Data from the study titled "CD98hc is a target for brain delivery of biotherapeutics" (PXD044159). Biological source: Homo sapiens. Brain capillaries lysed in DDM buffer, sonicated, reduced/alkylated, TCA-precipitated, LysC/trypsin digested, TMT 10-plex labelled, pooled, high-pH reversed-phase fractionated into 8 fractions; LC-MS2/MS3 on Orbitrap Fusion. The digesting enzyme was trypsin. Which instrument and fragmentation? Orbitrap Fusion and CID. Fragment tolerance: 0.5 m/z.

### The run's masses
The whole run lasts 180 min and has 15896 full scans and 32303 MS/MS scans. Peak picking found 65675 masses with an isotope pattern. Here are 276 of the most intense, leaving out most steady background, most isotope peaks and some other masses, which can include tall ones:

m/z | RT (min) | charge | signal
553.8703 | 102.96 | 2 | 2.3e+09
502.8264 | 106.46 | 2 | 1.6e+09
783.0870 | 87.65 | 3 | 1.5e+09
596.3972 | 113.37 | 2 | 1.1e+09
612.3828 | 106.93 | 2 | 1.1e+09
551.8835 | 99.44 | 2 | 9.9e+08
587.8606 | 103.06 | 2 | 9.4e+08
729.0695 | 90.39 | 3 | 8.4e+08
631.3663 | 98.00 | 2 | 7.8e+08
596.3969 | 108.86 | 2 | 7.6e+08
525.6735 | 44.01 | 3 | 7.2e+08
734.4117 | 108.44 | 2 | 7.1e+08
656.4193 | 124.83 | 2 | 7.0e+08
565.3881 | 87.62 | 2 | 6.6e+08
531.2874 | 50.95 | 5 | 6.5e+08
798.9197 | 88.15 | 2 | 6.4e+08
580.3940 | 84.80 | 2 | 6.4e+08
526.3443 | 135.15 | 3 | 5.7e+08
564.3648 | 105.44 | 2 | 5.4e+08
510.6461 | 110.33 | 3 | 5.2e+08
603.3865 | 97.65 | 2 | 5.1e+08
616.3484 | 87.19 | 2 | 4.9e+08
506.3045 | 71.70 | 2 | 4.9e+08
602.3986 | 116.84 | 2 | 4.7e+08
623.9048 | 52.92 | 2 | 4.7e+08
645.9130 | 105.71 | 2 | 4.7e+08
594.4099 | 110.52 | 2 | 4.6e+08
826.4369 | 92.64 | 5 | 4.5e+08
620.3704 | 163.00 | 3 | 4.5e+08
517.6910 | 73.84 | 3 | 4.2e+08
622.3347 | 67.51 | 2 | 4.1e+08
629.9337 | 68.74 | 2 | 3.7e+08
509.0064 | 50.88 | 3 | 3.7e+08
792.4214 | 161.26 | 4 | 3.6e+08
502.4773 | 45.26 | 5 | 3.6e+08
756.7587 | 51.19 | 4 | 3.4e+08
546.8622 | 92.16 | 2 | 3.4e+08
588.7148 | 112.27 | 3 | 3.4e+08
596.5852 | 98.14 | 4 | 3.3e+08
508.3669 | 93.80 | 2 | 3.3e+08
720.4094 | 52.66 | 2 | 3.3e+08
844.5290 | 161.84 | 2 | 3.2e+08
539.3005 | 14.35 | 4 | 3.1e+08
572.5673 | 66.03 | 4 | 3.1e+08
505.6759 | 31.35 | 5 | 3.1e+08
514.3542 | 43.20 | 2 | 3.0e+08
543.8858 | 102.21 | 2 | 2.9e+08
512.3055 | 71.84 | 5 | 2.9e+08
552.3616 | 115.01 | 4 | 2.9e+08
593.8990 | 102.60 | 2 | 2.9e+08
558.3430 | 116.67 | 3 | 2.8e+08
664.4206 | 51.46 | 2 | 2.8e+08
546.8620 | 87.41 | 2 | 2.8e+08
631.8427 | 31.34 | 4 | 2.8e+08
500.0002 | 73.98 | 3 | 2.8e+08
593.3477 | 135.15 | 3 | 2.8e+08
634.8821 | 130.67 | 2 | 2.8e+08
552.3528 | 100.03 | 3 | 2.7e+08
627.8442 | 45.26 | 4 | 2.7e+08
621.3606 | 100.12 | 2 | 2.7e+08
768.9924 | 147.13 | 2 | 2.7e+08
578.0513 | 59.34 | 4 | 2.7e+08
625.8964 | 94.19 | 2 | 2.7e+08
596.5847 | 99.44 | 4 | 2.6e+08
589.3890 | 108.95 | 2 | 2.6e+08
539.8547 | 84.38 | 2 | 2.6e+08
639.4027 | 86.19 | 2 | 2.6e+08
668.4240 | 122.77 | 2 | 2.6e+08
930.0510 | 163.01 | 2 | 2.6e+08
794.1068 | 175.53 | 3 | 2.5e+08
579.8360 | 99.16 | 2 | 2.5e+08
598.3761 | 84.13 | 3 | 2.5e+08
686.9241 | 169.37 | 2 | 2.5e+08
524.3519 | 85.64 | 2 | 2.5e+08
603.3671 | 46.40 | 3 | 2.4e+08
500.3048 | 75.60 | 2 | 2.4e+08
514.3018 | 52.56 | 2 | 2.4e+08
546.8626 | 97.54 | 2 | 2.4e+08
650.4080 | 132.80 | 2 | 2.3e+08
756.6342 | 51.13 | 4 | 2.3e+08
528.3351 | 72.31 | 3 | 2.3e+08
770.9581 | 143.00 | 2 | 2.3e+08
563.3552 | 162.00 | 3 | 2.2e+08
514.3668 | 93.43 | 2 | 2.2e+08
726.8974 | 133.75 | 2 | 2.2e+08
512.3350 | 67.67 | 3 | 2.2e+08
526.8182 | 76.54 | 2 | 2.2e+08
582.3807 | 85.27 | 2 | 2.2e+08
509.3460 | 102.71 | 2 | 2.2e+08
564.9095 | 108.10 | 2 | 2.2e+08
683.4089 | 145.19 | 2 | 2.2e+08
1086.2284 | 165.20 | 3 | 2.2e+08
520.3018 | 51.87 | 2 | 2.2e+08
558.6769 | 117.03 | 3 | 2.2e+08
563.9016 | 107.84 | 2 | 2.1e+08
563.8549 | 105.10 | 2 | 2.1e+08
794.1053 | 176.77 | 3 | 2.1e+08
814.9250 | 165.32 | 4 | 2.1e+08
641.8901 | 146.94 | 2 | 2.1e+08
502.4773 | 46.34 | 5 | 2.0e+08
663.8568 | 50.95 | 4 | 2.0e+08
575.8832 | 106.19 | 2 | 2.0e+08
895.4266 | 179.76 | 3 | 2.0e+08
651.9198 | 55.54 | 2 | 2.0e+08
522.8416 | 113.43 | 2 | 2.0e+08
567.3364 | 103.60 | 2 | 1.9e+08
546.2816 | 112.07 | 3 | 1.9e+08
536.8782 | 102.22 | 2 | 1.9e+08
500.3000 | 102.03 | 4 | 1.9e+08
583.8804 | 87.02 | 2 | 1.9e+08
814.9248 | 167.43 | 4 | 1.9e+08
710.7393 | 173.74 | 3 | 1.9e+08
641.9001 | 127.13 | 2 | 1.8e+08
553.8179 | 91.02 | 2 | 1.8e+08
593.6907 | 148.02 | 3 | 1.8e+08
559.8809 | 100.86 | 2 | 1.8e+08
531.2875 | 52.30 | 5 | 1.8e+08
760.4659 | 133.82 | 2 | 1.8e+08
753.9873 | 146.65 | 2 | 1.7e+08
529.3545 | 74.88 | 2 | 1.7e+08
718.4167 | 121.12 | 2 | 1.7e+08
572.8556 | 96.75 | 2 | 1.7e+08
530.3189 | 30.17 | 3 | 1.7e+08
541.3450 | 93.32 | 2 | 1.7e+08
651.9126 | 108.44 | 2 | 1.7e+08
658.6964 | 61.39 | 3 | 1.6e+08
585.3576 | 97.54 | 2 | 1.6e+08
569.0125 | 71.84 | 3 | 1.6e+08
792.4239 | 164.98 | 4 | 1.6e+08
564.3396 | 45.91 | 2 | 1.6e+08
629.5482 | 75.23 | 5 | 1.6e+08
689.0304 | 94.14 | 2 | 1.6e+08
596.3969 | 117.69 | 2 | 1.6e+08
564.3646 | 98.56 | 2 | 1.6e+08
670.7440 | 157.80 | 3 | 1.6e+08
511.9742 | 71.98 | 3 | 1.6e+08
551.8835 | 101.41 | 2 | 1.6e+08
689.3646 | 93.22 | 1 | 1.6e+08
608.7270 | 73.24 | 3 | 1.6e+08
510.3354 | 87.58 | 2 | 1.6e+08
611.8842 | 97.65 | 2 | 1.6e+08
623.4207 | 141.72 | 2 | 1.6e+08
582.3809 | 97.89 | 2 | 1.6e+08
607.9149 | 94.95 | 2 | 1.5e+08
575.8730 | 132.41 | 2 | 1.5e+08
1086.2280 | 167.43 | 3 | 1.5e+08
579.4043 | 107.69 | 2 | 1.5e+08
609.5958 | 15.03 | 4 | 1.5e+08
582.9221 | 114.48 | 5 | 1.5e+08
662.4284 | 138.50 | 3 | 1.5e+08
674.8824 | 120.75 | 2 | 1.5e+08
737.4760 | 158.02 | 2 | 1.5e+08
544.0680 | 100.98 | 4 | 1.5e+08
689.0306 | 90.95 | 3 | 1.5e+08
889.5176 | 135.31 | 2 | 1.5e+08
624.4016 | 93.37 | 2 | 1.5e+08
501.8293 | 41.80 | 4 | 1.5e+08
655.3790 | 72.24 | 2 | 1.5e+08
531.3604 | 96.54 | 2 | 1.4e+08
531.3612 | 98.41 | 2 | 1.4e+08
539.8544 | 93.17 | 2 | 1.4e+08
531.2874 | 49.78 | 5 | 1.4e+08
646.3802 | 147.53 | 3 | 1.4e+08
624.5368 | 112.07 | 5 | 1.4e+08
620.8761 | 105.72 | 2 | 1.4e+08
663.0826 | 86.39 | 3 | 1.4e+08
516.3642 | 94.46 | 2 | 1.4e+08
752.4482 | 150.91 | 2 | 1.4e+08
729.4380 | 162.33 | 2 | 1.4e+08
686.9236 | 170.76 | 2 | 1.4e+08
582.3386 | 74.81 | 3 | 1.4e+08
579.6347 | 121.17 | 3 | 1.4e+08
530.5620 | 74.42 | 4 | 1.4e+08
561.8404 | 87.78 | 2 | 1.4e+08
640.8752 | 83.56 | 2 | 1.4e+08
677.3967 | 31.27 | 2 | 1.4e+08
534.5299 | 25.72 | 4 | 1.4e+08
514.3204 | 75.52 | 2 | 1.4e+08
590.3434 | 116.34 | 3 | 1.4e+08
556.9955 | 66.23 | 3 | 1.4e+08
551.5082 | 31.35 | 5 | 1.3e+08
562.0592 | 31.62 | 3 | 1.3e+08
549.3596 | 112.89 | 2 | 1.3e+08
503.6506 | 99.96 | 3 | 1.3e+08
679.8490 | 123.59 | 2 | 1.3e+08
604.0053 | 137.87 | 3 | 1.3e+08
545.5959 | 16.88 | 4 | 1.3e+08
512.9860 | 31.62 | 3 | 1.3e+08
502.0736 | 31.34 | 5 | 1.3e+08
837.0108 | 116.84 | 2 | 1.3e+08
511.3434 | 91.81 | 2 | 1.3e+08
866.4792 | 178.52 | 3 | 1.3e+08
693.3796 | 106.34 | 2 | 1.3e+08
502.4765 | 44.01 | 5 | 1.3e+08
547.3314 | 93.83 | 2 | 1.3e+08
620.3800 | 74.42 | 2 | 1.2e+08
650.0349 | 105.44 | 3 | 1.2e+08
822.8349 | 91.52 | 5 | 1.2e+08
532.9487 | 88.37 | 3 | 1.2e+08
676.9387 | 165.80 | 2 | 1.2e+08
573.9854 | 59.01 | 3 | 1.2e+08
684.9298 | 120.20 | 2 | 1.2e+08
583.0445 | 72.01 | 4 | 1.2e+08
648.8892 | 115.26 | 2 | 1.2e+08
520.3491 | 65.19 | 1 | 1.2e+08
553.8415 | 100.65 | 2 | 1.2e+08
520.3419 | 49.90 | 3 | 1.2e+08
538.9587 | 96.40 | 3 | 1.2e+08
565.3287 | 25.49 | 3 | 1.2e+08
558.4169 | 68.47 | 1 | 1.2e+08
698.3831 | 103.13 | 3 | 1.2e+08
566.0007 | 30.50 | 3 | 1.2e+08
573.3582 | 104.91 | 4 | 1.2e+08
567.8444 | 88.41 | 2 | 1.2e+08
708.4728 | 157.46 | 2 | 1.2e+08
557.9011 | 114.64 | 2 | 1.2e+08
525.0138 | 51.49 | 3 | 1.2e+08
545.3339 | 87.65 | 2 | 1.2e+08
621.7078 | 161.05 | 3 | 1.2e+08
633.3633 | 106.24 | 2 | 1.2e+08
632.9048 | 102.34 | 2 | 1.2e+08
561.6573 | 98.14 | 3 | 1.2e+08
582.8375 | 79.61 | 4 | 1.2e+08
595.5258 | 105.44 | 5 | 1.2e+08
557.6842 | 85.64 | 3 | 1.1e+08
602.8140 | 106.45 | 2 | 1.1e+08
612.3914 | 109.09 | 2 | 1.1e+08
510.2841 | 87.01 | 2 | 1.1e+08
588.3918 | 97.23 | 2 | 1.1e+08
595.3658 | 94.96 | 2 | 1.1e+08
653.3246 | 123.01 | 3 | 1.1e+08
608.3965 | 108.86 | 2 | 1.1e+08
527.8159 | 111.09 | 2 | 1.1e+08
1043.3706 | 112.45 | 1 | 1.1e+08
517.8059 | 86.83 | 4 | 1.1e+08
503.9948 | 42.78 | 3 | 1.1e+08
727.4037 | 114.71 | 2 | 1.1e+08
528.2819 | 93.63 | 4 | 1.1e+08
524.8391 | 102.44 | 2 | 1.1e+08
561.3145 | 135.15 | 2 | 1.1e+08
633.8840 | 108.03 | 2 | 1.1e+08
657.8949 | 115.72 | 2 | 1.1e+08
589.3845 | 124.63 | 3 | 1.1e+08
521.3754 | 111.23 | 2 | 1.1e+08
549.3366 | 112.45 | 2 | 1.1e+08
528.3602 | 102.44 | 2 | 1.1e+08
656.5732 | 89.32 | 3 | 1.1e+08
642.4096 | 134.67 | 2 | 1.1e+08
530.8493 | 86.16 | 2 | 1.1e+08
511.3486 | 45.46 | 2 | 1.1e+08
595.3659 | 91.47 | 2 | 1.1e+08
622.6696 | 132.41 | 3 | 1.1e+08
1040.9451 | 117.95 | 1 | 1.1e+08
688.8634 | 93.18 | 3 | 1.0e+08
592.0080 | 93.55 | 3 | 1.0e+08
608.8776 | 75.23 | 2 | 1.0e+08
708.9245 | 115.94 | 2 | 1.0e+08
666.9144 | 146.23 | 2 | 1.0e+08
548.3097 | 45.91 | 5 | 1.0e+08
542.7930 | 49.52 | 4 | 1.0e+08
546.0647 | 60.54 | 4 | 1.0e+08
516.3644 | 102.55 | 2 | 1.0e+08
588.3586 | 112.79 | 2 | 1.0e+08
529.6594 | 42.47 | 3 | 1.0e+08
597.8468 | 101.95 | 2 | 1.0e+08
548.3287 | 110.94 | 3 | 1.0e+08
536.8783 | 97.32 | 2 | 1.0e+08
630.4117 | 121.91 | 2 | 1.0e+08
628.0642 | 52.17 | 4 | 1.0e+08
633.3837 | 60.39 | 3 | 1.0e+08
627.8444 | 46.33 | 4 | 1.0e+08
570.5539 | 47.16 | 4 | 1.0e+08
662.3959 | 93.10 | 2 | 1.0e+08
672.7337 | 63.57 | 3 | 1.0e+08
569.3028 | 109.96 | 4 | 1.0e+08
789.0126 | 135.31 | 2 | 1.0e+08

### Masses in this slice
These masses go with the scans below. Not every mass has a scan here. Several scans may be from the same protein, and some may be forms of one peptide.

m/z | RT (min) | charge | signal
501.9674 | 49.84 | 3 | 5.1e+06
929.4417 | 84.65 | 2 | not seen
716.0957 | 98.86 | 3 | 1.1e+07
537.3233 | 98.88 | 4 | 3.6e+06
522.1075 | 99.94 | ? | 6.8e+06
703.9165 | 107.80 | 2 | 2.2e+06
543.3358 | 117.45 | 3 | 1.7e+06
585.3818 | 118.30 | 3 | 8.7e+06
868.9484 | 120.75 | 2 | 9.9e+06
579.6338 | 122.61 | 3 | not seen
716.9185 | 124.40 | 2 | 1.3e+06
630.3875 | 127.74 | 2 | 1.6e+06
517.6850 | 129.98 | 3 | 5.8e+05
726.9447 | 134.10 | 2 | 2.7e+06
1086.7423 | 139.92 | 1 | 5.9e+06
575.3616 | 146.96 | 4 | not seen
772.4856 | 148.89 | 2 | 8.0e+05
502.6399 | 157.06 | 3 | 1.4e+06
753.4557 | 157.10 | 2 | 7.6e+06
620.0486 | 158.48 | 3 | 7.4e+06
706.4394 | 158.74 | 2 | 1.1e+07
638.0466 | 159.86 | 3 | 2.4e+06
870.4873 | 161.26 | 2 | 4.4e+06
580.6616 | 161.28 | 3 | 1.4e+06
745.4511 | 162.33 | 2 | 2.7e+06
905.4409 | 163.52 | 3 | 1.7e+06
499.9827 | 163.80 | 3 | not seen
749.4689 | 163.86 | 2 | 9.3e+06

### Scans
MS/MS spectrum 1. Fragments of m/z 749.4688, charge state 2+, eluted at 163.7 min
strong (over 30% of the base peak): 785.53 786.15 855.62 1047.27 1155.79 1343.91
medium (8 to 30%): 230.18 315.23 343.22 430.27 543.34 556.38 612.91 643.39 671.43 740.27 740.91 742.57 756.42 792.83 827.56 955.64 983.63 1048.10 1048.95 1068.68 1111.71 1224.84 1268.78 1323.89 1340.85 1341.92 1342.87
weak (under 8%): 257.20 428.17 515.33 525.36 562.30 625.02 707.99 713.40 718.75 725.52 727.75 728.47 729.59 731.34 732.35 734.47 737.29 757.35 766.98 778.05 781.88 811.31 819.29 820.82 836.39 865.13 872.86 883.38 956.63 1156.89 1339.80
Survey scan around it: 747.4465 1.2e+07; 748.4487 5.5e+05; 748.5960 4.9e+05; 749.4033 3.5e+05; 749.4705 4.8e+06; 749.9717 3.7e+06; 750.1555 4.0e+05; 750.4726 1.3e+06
Best hit: [+229.1629]-ISLQAIQQLVR (very high, 99%)
Source protein: Nuclear pore complex protein Nup155 (NUP155, O75694)
Interpreted peaks:
- y2-NH3+, 257.20
- a1+, 315.23
- b1+, 343.22
- b2+, 430.27
- b3-H2O+, 525.36
- b3+, 543.34
- y5+, 643.39
- b4+, 671.43
- b5-NH3+, 725.52
- prec-H2O++, 740.27
- b5+, 742.57
- y6+, 756.42
- y6+ 13C, 757.35
- y7+, 827.56
- b6+, 855.62
- y8+, 955.64
- y8+ 13C, 956.63
- b7+, 983.63
- y9+, 1068.68
- b8+, 1111.71
- y10+, 1155.79
- y10+ 13C, 1156.89
- b9+, 1224.84
- b10+, 1323.89

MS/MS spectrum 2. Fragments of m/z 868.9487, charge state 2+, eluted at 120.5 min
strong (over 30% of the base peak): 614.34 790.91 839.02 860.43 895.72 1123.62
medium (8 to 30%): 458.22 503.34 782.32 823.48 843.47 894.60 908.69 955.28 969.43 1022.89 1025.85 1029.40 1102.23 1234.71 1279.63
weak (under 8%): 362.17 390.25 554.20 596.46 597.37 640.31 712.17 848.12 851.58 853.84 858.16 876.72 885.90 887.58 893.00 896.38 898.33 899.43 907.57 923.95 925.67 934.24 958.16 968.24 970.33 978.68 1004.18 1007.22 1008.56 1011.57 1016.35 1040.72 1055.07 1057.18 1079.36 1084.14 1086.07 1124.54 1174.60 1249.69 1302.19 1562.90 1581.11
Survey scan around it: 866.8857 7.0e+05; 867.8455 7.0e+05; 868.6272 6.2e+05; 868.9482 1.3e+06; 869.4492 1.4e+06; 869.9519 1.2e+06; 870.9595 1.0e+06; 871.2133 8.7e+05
Best hit: [+229.1629]-C[+57.0215]LPFFNDRPWR (very high, 99%)
Source protein: Laminin subunit gamma-1 (LAMC1, P11047)
Interpreted peaks:
- a1+, 362.17
- b1+, 390.25
- y3+, 458.22
- b2+, 503.34
- y4-H2O+, 596.46
- y4-NH3+, 597.37
- y4+, 614.34
- b10++, 782.32
- y6+, 843.47
- prec-H2O++, 860.43
- b5+, 894.60
- b6+, 1008.56
- b7+, 1123.62
- b7+ 13C, 1124.54
- y9+, 1234.71
- b8+, 1279.63
- b10+, 1562.90

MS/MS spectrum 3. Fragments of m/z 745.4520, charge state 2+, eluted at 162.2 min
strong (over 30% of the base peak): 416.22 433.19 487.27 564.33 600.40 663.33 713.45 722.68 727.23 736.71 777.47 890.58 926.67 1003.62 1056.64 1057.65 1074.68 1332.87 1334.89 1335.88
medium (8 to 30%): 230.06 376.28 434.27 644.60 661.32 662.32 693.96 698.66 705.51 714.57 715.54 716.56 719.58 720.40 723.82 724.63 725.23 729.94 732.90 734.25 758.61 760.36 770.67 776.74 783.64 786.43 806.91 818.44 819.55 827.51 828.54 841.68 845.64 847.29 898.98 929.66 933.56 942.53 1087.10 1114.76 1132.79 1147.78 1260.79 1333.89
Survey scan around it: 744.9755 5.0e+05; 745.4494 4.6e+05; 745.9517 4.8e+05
Best hit: [+229.1629]-WAILNVMGK[+229.1629] (very high, 99%)
Source protein: Serine-protein kinase ATM (ATM, Q13315)
Interpreted peaks:
- y1+, 376.28
- b1+, 416.22
- y2+, 433.19
- y2+ 13C, 434.27
- b2+, 487.27
- y3+, 564.33
- b3+, 600.40
- y4+, 663.33
- b4+, 713.45
- b4+ 13C, 714.57
- prec-H2O++, 736.71
- y5+, 777.47
- b5+, 827.51
- b5+ 13C, 828.54
- y6+, 890.58
- b6+, 926.67
- y7+, 1003.62
- b7+, 1057.65
- y8+, 1074.68
- b8+, 1114.76

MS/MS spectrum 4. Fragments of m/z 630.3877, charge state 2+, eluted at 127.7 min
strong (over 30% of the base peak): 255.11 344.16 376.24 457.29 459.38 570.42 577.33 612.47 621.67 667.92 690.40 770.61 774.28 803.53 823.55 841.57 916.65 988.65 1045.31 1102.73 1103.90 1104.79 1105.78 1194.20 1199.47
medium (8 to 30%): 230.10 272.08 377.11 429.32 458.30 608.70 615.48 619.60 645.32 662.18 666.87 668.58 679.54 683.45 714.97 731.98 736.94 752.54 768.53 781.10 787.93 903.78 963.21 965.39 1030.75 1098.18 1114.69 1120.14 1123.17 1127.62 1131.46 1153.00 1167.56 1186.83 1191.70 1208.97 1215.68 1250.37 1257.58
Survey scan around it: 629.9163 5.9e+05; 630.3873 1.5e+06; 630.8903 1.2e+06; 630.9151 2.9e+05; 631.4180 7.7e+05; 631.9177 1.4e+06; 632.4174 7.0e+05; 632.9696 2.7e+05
Best hit: [+229.1629]-NLILSAFPR (very high, 99%)
Source protein: CCR4-NOT transcription complex subunit 1 (CNOT1, A5YKK6)
Interpreted peaks:
- y2+, 272.08
- b1+, 344.16
- a2+, 429.32
- b2+, 457.29
- b2+ 13C, 458.30
- b3+, 570.42
- y5+, 577.33
- prec-H2O++, 621.67
- b4+, 683.45
- y6+, 690.40
- b5-H2O+, 752.54
- b5+, 770.61
- y7+, 803.53
- b6-H2O+, 823.55
- b6+, 841.57
- y8+, 916.65
- b7+, 988.65

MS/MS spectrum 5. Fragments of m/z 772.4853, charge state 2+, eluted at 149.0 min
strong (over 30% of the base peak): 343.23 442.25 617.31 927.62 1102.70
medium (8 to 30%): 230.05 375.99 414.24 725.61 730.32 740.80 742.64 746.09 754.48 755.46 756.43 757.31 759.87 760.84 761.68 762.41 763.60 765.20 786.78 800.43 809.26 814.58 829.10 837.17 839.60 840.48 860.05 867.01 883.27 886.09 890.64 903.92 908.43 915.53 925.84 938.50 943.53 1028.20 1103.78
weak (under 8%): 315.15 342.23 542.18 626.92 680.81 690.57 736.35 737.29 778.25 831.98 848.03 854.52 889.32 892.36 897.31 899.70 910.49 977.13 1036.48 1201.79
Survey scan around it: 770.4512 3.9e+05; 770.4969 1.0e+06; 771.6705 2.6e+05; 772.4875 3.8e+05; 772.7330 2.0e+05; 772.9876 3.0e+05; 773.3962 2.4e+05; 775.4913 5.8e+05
Best hit: [+229.1629]-LVPFQLPGSK[+229.1629] (moderate, 65%)
Source protein: Chondroitin sulfate synthase 1 (CHSY1, Q86X52), if the peptide is right
Interpreted peaks:
- a1+, 315.15
- b1+, 343.23
- a2+, 414.24
- b2+, 442.25
- y4+, 617.31
- y5+, 730.32
- prec-H2O++, 763.60
- b5+, 814.58
- y6-H2O+, 840.48
- a6+, 899.70
- b6-NH3+, 910.49
- b6+, 927.62
- y8+, 1102.70
- y8+ 13C, 1103.78
- y9+, 1201.79

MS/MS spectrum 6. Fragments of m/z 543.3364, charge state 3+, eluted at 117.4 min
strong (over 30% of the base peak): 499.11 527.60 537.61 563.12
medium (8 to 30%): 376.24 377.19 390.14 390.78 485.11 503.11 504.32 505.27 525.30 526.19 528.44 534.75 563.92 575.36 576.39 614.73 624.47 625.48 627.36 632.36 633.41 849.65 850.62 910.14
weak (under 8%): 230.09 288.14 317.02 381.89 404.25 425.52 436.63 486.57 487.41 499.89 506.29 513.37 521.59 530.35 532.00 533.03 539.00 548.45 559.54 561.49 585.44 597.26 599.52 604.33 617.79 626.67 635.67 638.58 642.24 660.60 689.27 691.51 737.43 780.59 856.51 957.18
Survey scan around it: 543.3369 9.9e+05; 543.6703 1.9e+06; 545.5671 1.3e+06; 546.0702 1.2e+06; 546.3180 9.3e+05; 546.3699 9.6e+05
Best hit: [+229.1629]-ILPAPQFGAQK[+229.1629] (very high, 99%)
Source protein: BCAS3 microtubule associated cell migration factor (BCAS3, Q9H6U6)
Interpreted peaks:
- y3++, 288.14
- y1+, 376.24
- y1+ 13C, 377.19
- y5++, 390.14
- b7++, 499.11
- y7++, 503.11
- y2+, 504.32
- y2+ 13C, 505.27
- a3+, 525.30
- b8++, 527.60
- prec-H2O+++, 537.61
- b9++, 563.12
- y3+, 575.36
- b4+, 624.47
- b10++, 627.36
- y4+, 632.36
- y4+ 13C, 633.41
- b6+, 849.65
- b6+ 13C, 850.62

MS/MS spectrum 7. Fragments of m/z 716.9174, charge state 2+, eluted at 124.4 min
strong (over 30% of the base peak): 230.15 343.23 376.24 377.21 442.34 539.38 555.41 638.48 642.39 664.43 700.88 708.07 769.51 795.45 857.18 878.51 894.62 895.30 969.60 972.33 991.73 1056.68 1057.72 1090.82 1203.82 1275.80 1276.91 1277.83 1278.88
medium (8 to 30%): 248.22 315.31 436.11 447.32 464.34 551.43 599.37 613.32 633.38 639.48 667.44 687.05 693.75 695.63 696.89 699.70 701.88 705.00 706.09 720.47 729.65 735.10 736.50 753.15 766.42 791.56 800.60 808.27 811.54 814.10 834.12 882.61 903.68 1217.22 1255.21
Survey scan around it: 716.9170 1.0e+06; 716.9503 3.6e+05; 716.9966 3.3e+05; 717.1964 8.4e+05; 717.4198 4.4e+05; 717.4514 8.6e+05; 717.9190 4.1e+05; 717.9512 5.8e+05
Best hit: [+229.1629]-FSSLMVYK[+229.1629] (very high, 99%)
Source protein: ATP-binding cassette sub-family A member 9 (ABCA9, Q8IUA7)
Interpreted peaks:
- y1+, 376.24
- b2-NH3+, 447.32
- b2+, 464.34
- y2+, 539.38
- b3+, 551.43
- y3+, 638.48
- y3+ 13C, 639.48
- b4+, 664.43
- prec-H2O++, 708.07
- y4+, 769.51
- b5+, 795.45
- y5+, 882.61
- b6+, 894.62
- y6+, 969.60
- y7+, 1056.68
- y7+ 13C, 1057.72

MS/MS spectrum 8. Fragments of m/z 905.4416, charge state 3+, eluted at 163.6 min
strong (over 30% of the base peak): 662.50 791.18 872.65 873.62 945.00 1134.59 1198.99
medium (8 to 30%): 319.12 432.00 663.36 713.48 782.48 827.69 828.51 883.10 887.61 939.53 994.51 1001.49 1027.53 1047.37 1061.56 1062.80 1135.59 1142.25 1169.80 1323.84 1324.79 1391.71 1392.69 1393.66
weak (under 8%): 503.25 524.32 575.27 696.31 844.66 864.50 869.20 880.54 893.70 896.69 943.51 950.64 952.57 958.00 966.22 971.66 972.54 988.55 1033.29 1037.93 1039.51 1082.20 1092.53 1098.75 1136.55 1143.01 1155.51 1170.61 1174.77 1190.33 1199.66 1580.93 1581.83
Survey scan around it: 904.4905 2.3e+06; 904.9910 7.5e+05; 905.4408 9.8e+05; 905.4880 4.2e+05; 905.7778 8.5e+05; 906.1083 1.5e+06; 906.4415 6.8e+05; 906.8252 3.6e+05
Best hit: [+229.1629]-FFVTSC[+57.0215]YPC[+57.0215]PGPNMNPIALGSR (very high, 99%)
Source protein: BCAS3 microtubule associated cell migration factor (BCAS3, Q9H6U6)
Interpreted peaks:
- y3+, 319.12
- y5+, 503.25
- b2+, 524.32
- y13++, 662.50
- y7+, 713.48
- y15++, 791.18
- y8+, 827.69
- y16++, 872.65
- y17++, 952.57
- b6+, 971.66
- b15++, 1001.49
- b7+, 1134.59
- b7+ 13C, 1135.59
- b18++, 1142.25
- y21++ or y11+, 1169.80
- b19++, 1198.99
- y13+, 1323.84
- y13+ 13C, 1324.79
- b9+, 1391.71
- b9+ 13C, 1392.69
- y15+, 1580.93
- y15+ 13C, 1581.83

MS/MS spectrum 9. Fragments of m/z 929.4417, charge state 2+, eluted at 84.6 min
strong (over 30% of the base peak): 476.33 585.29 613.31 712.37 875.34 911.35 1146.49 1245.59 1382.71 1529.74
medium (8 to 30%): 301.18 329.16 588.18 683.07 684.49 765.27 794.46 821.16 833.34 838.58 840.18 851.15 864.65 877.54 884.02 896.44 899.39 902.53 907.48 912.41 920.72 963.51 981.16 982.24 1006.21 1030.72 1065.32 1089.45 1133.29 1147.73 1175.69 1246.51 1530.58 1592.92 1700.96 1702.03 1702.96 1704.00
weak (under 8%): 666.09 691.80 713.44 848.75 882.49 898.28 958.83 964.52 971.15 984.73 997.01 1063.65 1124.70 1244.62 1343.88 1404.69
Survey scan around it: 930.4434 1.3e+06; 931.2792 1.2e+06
Best hit: [+229.1629]-VFHVGC[+57.0215]FVC[+57.0215]STC[+57.0215]R (very high, 99%)
Source protein: Thyroid receptor-interacting protein 6 (TRIP6, Q15654)
Interpreted peaks:
- a1+, 301.18
- b1+, 329.16
- b2+, 476.33
- a3+, 585.29
- b3+, 613.31
- y5-NH3+, 666.09
- y5+ or y11-H2O++, 683.07
- a4+, 684.49
- y11++, 691.80
- b4+, 712.37
- b4+ 13C, 713.44
- y6-NH3+ or y12++, 765.27
- prec-H2O++, 920.72
- y8+, 1089.45
- y9+, 1146.49
- b8+, 1175.69
- y10+, 1245.59
- y10+ 13C, 1246.51
- y11+, 1382.71
- b10-H2O+, 1404.69
- y12+, 1529.74
- y12+ 13C, 1530.58

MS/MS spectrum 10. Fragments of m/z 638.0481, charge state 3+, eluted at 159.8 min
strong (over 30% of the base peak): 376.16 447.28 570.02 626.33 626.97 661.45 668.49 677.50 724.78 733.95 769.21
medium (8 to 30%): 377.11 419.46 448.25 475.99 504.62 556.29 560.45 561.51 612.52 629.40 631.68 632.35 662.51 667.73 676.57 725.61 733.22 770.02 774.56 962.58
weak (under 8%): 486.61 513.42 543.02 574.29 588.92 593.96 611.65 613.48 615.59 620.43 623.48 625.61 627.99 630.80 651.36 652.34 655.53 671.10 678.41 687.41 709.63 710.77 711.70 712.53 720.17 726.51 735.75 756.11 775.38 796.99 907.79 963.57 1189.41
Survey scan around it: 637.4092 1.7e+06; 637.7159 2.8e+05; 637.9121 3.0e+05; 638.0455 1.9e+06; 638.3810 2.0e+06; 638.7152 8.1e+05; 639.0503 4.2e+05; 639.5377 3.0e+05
Best hit: [+229.1629]-NLGHWLGMITLAK[+229.1629] (high, 90%)
Source protein: CCR4-NOT transcription complex subunit 1 (CNOT1, A5YKK6)
Interpreted peaks:
- y1+, 376.16
- y1+ 13C, 377.11
- b5++, 419.46
- y2+, 447.28
- y2+ 13C, 448.25
- b6++, 475.99
- b7++, 504.62
- y3+, 560.45
- y3+ 13C, 561.51
- b8++, 570.02
- b9++, 626.33
- y9++, 631.68
- prec-H2O+++, 632.35
- b4+, 651.36
- y4+, 661.45
- y4+ 13C, 662.51
- b11++, 733.22
- b12++, 769.21
- y5+, 774.56
- y5+ 13C, 775.38
- y7+, 962.58

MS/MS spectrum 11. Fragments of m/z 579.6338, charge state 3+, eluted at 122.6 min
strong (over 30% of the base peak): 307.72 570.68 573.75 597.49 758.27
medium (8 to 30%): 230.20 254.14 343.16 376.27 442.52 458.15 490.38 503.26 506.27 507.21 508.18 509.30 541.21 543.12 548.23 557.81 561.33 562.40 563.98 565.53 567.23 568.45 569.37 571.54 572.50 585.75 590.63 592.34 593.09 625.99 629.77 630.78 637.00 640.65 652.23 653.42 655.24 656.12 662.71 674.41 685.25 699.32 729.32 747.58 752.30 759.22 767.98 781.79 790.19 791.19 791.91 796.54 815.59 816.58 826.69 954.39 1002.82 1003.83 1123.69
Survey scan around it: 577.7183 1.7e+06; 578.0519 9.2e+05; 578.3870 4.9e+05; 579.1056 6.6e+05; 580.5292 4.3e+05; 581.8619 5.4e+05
Same neutral mass as scan 2, in a different charge state, but 2 min later. Recurring here: that scan's b2+, b7+ and y3+.
Best hit: [+229.1629]-C[+57.0215]LPFFNDRPWR (very high, 99%)
Source protein: Laminin subunit gamma-1 (LAMC1, P11047)
Interpreted peaks:
- y4++, 307.72
- y2-H2O+, 343.16
- y3+, 458.15
- b2+, 503.26
- y8++, 569.37
- prec-H2O+++, 573.75
- b8++, 640.65
- y10++, 674.41
- y5+ or b4-H2O+, 729.32
- b4+, 747.58
- b7+, 1123.69

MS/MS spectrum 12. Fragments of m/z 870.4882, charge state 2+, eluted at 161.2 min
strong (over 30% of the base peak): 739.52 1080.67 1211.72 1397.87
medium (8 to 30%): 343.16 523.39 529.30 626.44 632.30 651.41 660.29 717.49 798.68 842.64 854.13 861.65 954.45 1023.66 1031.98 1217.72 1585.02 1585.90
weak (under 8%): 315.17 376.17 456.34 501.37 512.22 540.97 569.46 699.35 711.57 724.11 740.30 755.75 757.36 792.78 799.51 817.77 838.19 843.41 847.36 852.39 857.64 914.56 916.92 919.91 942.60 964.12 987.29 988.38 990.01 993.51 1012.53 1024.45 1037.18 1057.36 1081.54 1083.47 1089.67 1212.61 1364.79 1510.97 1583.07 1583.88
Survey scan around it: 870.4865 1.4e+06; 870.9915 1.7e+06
Best hit: [+229.1629]-LWMGPQFQFK[+229.1629] (very high, 99%)
Source protein: BCAS3 microtubule associated cell migration factor (BCAS3, Q9H6U6)
Interpreted peaks:
- b1+, 343.16
- a2+, 501.37
- y2+, 523.39
- b2+, 529.30
- y7++, 540.97
- a3+, 632.30
- y3+, 651.41
- b3+, 660.29
- b4+, 717.49
- y4+, 798.68
- y4+ 13C, 799.51
- prec-H2O++, 861.65
- a6+, 914.56
- b6+, 942.60
- y6+, 1023.66
- y7+, 1080.67
- y7+ 13C, 1081.54
- b7+, 1089.67
- y8+, 1211.72
- y8+ 13C, 1212.61
- b8+, 1217.72
- b9+, 1364.79
- y9+, 1397.87

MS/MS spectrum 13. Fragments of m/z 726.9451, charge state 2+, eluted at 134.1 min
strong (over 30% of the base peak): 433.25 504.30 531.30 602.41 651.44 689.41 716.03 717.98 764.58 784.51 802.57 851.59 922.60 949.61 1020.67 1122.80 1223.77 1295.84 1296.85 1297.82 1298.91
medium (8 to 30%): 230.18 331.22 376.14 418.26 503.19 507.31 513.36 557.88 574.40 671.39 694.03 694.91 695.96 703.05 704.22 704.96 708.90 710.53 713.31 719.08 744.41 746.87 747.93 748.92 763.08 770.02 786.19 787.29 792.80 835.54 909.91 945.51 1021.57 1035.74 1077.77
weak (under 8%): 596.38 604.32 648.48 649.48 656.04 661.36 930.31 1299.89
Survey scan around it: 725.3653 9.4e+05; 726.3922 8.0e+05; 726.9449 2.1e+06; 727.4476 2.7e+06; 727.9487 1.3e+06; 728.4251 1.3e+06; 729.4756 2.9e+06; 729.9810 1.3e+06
Best hit: [+229.1629]-TSLASLFAGK[+229.1629] (very high, 99%)
Source protein: GTP-binding protein REM 1 (REM1, O75628)
Interpreted peaks:
- b1+, 331.22
- b2+, 418.26
- y2+, 433.25
- y3+, 504.30
- b3-H2O+, 513.36
- b3+, 531.30
- a4+, 574.40
- b4+, 602.41
- y4+, 651.44
- a5+, 661.36
- b5-H2O+, 671.39
- b5+, 689.41
- prec-H2O++, 717.98
- y5+, 764.58
- b6-H2O+, 784.51
- b6+, 802.57
- y6+, 851.59
- y7+, 922.60
- b7+, 949.61
- b8+, 1020.67
- b8+ 13C, 1021.57
- y8+, 1035.74
- b9+, 1077.77
- y9+, 1122.80

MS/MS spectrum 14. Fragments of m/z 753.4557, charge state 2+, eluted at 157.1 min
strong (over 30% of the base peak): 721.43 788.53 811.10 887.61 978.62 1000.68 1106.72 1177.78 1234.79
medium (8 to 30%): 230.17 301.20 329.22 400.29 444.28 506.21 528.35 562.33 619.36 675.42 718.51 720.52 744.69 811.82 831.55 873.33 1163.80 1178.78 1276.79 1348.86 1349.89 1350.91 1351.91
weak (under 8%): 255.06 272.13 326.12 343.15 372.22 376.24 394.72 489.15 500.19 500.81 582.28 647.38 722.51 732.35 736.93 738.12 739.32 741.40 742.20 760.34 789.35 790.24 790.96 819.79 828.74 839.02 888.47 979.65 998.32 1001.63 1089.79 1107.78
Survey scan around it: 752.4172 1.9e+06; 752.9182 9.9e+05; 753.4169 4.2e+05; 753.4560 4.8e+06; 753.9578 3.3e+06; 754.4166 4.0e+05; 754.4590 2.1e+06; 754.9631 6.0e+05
Best hit: [+229.1629]-VAQFLVIYAPR (very high, 99%)
Source protein: Rab3 GTPase-activating protein non-catalytic subunit (RAB3GAP2, Q9H2M9)
Interpreted peaks:
- y2+, 272.13
- a1+, 301.20
- b1+, 329.22
- y3+, 343.15
- a2+, 372.22
- b2+, 400.29
- y4+, 506.21
- b3+, 528.35
- y5+, 619.36
- a4+, 647.38
- b4+, 675.42
- y6+, 718.51
- prec-H2O++, 744.69
- b5+, 788.53
- b5+ 13C, 789.35
- y7+, 831.55
- b6+, 887.61
- b6+ 13C, 888.47
- y8+, 978.62
- y8+ 13C, 979.65
- b7+, 1000.68
- b7+ 13C, 1001.63
- y9+, 1106.72
- y9+ 13C, 1107.78
- b8+, 1163.80
- y10+, 1177.78
- y10+ 13C, 1178.78
- b9+, 1234.79

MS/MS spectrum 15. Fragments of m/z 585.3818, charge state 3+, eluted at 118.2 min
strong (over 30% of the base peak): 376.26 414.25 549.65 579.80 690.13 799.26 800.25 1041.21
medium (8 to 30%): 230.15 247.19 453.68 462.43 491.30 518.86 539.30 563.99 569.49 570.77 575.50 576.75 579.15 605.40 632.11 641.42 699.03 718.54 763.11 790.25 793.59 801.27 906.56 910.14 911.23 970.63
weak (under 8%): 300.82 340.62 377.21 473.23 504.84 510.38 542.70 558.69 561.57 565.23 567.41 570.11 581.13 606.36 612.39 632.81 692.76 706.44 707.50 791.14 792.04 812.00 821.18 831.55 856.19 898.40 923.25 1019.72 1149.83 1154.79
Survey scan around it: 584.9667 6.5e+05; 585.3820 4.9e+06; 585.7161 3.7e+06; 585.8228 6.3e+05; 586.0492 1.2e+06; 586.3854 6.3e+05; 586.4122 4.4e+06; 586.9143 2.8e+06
Best hit: [+229.1629]-ITRPLLLLNDK[+229.1629] (very high, 99%)
Source protein: Copine-2 (CPNE2, Q96FN4)
Interpreted peaks:
- b3++, 300.82
- y1+, 376.26
- y1+ 13C, 377.21
- b6++, 462.43
- y2+, 491.30
- b7++, 518.86
- b8++, 575.50
- prec-H2O+++, 579.80
- y3+, 605.40
- y3+ 13C, 606.36
- b10++, 690.13
- y10++, 706.44
- y4+, 718.54
- y5+, 831.55
- b7-NH3+, 1019.72
- b8+, 1149.83
- y8+, 1154.79

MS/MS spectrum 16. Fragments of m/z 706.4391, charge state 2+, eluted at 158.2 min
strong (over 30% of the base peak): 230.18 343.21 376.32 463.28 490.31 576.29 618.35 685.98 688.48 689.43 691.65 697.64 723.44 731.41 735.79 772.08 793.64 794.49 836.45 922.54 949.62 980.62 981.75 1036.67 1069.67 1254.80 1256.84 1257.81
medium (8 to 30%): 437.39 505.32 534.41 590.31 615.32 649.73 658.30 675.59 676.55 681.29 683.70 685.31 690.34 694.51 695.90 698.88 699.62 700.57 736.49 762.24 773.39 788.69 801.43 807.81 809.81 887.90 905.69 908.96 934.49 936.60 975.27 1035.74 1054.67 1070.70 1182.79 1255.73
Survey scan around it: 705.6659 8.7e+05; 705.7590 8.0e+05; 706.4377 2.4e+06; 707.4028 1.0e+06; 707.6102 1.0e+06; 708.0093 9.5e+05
Best hit: [+229.1629]-IFQAFLSK[+229.1629] (very high, 99%)
Source protein: Plexin-C1 (PLXNC1, O60486)
Interpreted peaks:
- b1+, 343.21
- y1+, 376.32
- y2+, 463.28
- b2+, 490.31
- y3+, 576.29
- a3+, 590.31
- b3+, 618.35
- b4+, 689.43
- b4+ 13C, 690.34
- prec-H2O++, 697.64
- y4+, 723.44
- y5+, 794.49
- b5+, 836.45
- y6+, 922.54
- b6+, 949.62
- b7+, 1036.67
- y7+, 1069.67
- y7+ 13C, 1070.70

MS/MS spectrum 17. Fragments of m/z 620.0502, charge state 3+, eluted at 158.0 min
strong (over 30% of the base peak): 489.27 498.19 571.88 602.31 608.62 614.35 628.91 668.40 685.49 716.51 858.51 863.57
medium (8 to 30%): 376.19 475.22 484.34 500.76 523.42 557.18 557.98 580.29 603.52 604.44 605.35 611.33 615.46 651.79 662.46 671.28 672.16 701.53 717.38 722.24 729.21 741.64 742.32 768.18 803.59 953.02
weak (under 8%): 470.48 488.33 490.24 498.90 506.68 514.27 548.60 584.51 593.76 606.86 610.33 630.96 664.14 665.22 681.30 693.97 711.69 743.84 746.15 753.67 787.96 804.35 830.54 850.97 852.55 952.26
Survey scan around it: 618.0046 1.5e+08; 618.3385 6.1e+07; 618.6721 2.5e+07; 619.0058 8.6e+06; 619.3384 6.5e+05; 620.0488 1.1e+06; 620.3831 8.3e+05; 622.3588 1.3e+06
Best hit: [+229.1629]-LLTPGFHFNILK[+229.1629] (very high, 99%)
Source protein: Cytochrome P450 4X1 (CYP4X1, Q8N118)
Interpreted peaks:
- y1+, 376.19
- y2+, 489.27
- y2+ 13C, 490.24
- b7++, 498.19
- y6++, 500.76
- b3+, 557.18
- b8++, 571.88
- y3+, 602.31
- prec-H2O+++, 614.35
- b9++, 628.91
- y9++, 651.79
- b10++, 685.49
- y4+, 716.51
- y4+ 13C, 717.38
- b11++, 742.32
- b6+, 858.51
- y5+, 863.57

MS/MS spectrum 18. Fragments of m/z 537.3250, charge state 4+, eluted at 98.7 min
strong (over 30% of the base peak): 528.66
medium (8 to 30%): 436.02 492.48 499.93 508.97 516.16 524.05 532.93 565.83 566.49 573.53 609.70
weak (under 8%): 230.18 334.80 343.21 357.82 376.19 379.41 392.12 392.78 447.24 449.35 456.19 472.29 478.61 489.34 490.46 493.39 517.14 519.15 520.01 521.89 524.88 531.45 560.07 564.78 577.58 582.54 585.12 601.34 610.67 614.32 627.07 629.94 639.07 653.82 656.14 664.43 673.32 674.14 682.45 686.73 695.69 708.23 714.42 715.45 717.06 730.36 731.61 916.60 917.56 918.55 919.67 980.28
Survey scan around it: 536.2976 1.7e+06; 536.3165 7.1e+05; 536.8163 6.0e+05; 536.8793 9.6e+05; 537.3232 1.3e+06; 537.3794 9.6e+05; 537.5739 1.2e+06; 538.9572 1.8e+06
Best hit: [+229.1629]-LVNGTSQSFIIRPQK[+229.1629] (very high, 99%)
Source protein: Focal adhesion kinase 1 (PTK2, Q05397)
Interpreted peaks:
- b1+, 343.21
- y1+, 376.19
- y5++, 436.02
- y6++, 492.48
- b8-H2O++, 499.93
- b8++, 508.97
- a3+, 528.66
- prec-H2O++++, 532.93
- y7++, 565.83
- b9-H2O++, 573.53
- y3+, 601.34
- y8++, 609.70
- b5+, 714.42
- y10++, 717.06

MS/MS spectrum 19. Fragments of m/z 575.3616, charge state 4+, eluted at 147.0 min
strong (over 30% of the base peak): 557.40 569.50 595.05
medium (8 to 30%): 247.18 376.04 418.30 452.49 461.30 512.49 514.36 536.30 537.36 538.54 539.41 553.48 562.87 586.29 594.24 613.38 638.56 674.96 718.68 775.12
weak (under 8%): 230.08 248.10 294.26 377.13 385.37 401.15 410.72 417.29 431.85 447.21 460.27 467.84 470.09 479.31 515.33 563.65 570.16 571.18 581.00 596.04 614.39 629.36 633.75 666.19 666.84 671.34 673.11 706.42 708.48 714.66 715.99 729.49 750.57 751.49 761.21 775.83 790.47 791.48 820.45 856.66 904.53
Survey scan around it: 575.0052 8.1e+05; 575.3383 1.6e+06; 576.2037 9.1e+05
Best hit: [+229.1629]-K[+229.1629]PLHLLDC[+57.0215]IHVLLIR (very high, 99%)
Source protein: Nuclear pore complex protein Nup155 (NUP155, O75694)
Interpreted peaks:
- y6++, 376.04
- y3+, 401.15
- y10+++, 418.30
- y8++, 512.49
- y4+, 514.36
- b10+++, 562.87
- y9++, 569.50
- y5+, 613.38
- y5+ 13C, 614.39
- b7++, 638.56
- b8++, 718.68
- y6+, 750.57
- b9++, 775.12
- y14++, 856.66

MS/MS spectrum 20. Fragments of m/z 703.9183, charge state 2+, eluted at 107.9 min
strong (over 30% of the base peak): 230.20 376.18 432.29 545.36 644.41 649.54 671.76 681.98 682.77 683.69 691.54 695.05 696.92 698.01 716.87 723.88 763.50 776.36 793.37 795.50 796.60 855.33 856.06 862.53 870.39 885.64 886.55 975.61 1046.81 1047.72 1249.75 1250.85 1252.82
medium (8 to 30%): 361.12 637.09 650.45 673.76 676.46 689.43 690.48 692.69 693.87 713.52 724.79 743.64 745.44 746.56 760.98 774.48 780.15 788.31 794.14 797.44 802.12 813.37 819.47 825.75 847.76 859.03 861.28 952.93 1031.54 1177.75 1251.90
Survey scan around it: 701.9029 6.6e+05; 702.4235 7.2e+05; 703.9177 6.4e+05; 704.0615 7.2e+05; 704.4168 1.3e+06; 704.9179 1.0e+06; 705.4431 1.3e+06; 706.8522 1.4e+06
Best hit: [+229.1629]-MALVNC[+57.0215]LK[+229.1629] (very high, 99%)
Source protein: Serine-protein kinase ATM (ATM, Q13315)
Interpreted peaks:
- b1+, 361.12
- y1+, 376.18
- b2+, 432.29
- b3+, 545.36
- b4+, 644.41
- y3+, 649.54
- y3+ 13C, 650.45
- prec-H2O++, 695.05
- y4-H2O+, 745.44
- y4+, 763.50
- y5+, 862.53
- y6+, 975.61
- b7+, 1031.54
- y7+, 1046.81
- y7+ 13C, 1047.72

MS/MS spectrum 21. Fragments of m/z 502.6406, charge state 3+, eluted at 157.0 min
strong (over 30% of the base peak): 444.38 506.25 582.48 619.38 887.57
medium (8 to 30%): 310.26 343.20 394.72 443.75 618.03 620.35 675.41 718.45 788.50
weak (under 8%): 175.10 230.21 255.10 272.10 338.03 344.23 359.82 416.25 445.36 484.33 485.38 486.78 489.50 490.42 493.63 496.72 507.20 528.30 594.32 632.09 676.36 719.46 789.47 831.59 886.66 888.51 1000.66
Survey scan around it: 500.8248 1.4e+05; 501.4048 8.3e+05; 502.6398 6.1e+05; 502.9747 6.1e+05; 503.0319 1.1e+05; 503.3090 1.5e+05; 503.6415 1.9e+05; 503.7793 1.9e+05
Same neutral mass as scan 14, in a different charge state and at about the same time. The peaks in common include that scan's b6+, b7+, y2+, y3+, y4+, y5+, y6+ and y7+.
Best hit: [+229.1629]-VAQFLVIYAPR (very high, 99%)
Source protein: Rab3 GTPase-activating protein non-catalytic subunit (RAB3GAP2, Q9H2M9)
Interpreted peaks:
- y1+, 175.10
- y2+, 272.10
- y5++, 310.26
- y3+, 343.20
- y6++, 359.82
- b5++, 394.72
- b6++, 444.38
- prec-H2O+++, 496.72
- y4+, 506.25
- y4+ 13C, 507.20
- b3+, 528.30
- b8++, 582.48
- b9++, 618.03
- y5+, 619.38
- y5+ 13C, 620.35
- b4+, 675.41
- b4+ 13C, 676.36
- y6+, 718.45
- y6+ 13C, 719.46
- b5+, 788.50
- b5+ 13C, 789.47
- y7+, 831.59
- b6+, 887.57
- b6+ 13C, 888.51
- b7+, 1000.66

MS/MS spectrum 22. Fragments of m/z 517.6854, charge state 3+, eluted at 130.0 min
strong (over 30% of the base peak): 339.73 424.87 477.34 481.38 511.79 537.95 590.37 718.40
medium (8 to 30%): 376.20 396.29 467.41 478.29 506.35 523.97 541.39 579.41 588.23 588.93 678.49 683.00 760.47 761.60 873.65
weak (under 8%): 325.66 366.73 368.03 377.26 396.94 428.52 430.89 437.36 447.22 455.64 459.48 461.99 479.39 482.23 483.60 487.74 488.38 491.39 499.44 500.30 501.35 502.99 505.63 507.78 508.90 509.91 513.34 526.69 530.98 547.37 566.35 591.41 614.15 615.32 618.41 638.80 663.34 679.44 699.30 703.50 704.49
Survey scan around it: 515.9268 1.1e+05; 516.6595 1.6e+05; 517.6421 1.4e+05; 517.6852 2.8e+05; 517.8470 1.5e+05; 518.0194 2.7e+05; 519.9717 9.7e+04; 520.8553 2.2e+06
Best hit: [+229.1629]-VLVHLGLLTK[+229.1629] (very high, 99%)
Source protein: Alpha-1,6-mannosylglycoprotein 6-beta-N-acetylglucosaminyltransferase A (MGAT5, Q09328)
Interpreted peaks:
- b4++, 339.73
- y1+, 376.20
- y1+ 13C, 377.26
- b5++, 396.29
- b6++, 424.87
- y6++, 437.36
- y2+, 477.34
- y2+ 13C, 478.29
- b7++, 481.38
- prec-H2O+++, 511.79
- b8++, 537.95
- b3+, 541.39
- b9-H2O++, 579.41
- b9++, 588.23
- y3+, 590.37
- y3+ 13C, 591.41
- b4+, 678.49
- b4+ 13C, 679.44
- y4+, 703.50
- y4+ 13C, 704.49
- y5+, 760.47
- y5+ 13C, 761.60
- y6+, 873.65

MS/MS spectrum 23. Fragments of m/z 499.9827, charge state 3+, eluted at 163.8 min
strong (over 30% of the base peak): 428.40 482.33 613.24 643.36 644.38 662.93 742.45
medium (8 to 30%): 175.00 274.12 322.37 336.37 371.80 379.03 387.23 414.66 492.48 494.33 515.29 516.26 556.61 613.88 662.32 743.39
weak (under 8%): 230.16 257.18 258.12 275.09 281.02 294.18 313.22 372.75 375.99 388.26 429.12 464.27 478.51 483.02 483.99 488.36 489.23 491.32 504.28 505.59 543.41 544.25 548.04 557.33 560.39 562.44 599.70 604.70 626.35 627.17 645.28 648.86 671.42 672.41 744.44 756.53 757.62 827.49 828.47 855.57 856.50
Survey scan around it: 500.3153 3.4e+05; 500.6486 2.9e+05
Same neutral mass as scan 1, at another charge and at about the same time. Shared peaks include scan 1's b3+, b4+, b5+, b6+, y5+, y6+ and y7+.
Best hit: [+229.1629]-ISLQAIQQLVR (very high, 99%)
Source protein: Nuclear pore complex protein Nup155 (NUP155, O75694)
Interpreted peaks:
- y1+, 175.00
- y2+, 274.12
- y5++, 322.37
- b4++, 336.37
- b5++, 371.80
- y6++, 379.03
- y3+, 387.23
- y7++, 414.66
- b6++, 428.40
- b7++, 492.48
- prec-H2O+++, 494.33
- y4+, 515.29
- b3+, 543.41
- b8++, 556.61
- b9++, 613.24
- y5+, 643.36
- b10++, 662.32
- b4+, 671.42
- b5+, 742.45
- y6+, 756.53
- y7+, 827.49
- b6+, 855.57

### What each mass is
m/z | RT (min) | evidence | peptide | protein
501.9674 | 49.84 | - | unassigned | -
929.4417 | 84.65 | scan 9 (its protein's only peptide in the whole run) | [+229.1629]-VFHVGC[+57.0215]FVC[+57.0215]STC[+57.0215]R | TRIP6 (rests on one peptide)
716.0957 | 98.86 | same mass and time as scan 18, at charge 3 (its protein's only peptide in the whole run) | [+229.1629]-LVNGTSQSFIIRPQK[+229.1629] | PTK2 (rests on one peptide)
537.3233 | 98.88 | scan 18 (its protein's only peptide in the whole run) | [+229.1629]-LVNGTSQSFIIRPQK[+229.1629] | PTK2 (rests on one peptide)
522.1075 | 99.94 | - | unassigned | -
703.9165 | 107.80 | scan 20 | [+229.1629]-MALVNC[+57.0215]LK[+229.1629] | ATM
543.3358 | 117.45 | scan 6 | [+229.1629]-ILPAPQFGAQK[+229.1629] | BCAS3
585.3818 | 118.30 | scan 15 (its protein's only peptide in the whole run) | [+229.1629]-ITRPLLLLNDK[+229.1629] | CPNE2 (rests on one peptide)
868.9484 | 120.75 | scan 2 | [+229.1629]-C[+57.0215]LPFFNDRPWR | LAMC1
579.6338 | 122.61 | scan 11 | [+229.1629]-C[+57.0215]LPFFNDRPWR | LAMC1
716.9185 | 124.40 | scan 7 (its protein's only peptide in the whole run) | [+229.1629]-FSSLMVYK[+229.1629] | ABCA9 (rests on one peptide)
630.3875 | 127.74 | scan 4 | [+229.1629]-NLILSAFPR | CNOT1
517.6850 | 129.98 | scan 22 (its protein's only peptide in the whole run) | [+229.1629]-VLVHLGLLTK[+229.1629] | MGAT5 (rests on one peptide)
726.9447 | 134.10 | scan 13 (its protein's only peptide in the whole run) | [+229.1629]-TSLASLFAGK[+229.1629] | REM1 (rests on one peptide)
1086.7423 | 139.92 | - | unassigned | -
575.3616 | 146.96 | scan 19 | [+229.1629]-K[+229.1629]PLHLLDC[+57.0215]IHVLLIR | NUP155
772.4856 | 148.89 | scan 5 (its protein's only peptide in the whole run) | [+229.1629]-LVPFQLPGSK[+229.1629] (uncertain) | CHSY1, if the peptide is right (rests on one peptide)
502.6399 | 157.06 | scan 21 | [+229.1629]-VAQFLVIYAPR | RAB3GAP2
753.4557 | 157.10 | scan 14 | [+229.1629]-VAQFLVIYAPR | RAB3GAP2
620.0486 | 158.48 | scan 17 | [+229.1629]-LLTPGFHFNILK[+229.1629] | CYP4X1
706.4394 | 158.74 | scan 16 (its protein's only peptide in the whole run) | [+229.1629]-IFQAFLSK[+229.1629] | PLXNC1 (rests on one peptide)
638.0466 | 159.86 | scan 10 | [+229.1629]-NLGHWLGMITLAK[+229.1629] | CNOT1
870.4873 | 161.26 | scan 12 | [+229.1629]-LWMGPQFQFK[+229.1629] | BCAS3
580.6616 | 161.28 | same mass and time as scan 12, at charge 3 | [+229.1629]-LWMGPQFQFK[+229.1629] | BCAS3
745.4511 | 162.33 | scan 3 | [+229.1629]-WAILNVMGK[+229.1629] | ATM
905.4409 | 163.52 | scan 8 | [+229.1629]-FFVTSC[+57.0215]YPC[+57.0215]PGPNMNPIALGSR | BCAS3
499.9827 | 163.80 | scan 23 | [+229.1629]-ISLQAIQQLVR | NUP155
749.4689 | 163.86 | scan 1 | [+229.1629]-ISLQAIQQLVR | NUP155

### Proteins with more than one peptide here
- Scans 1, 19 and 23: 2 peptides of Nuclear pore complex protein Nup155 (NUP155, O75694). These scans cover residues 776-786 and 1319-1333 of its 1391 residues.
- Scans 3 and 20: 2 peptides of Serine-protein kinase ATM (ATM, Q13315). These scans cover residues 1040-1047 and 1058-1066 of its 3056 residues.
- Scans 4 and 10: 2 peptides of CCR4-NOT transcription complex subunit 1 (CNOT1, A5YKK6). These scans cover residues 1194-1206 and 2130-2138 of its 2376 residues.
- Scans 6, 8 and 12: 3 peptides of BCAS3 microtubule associated cell migration factor (BCAS3, Q9H6U6). These scans cover residues 128-138, 217-238 and 738-747 of its 928 residues.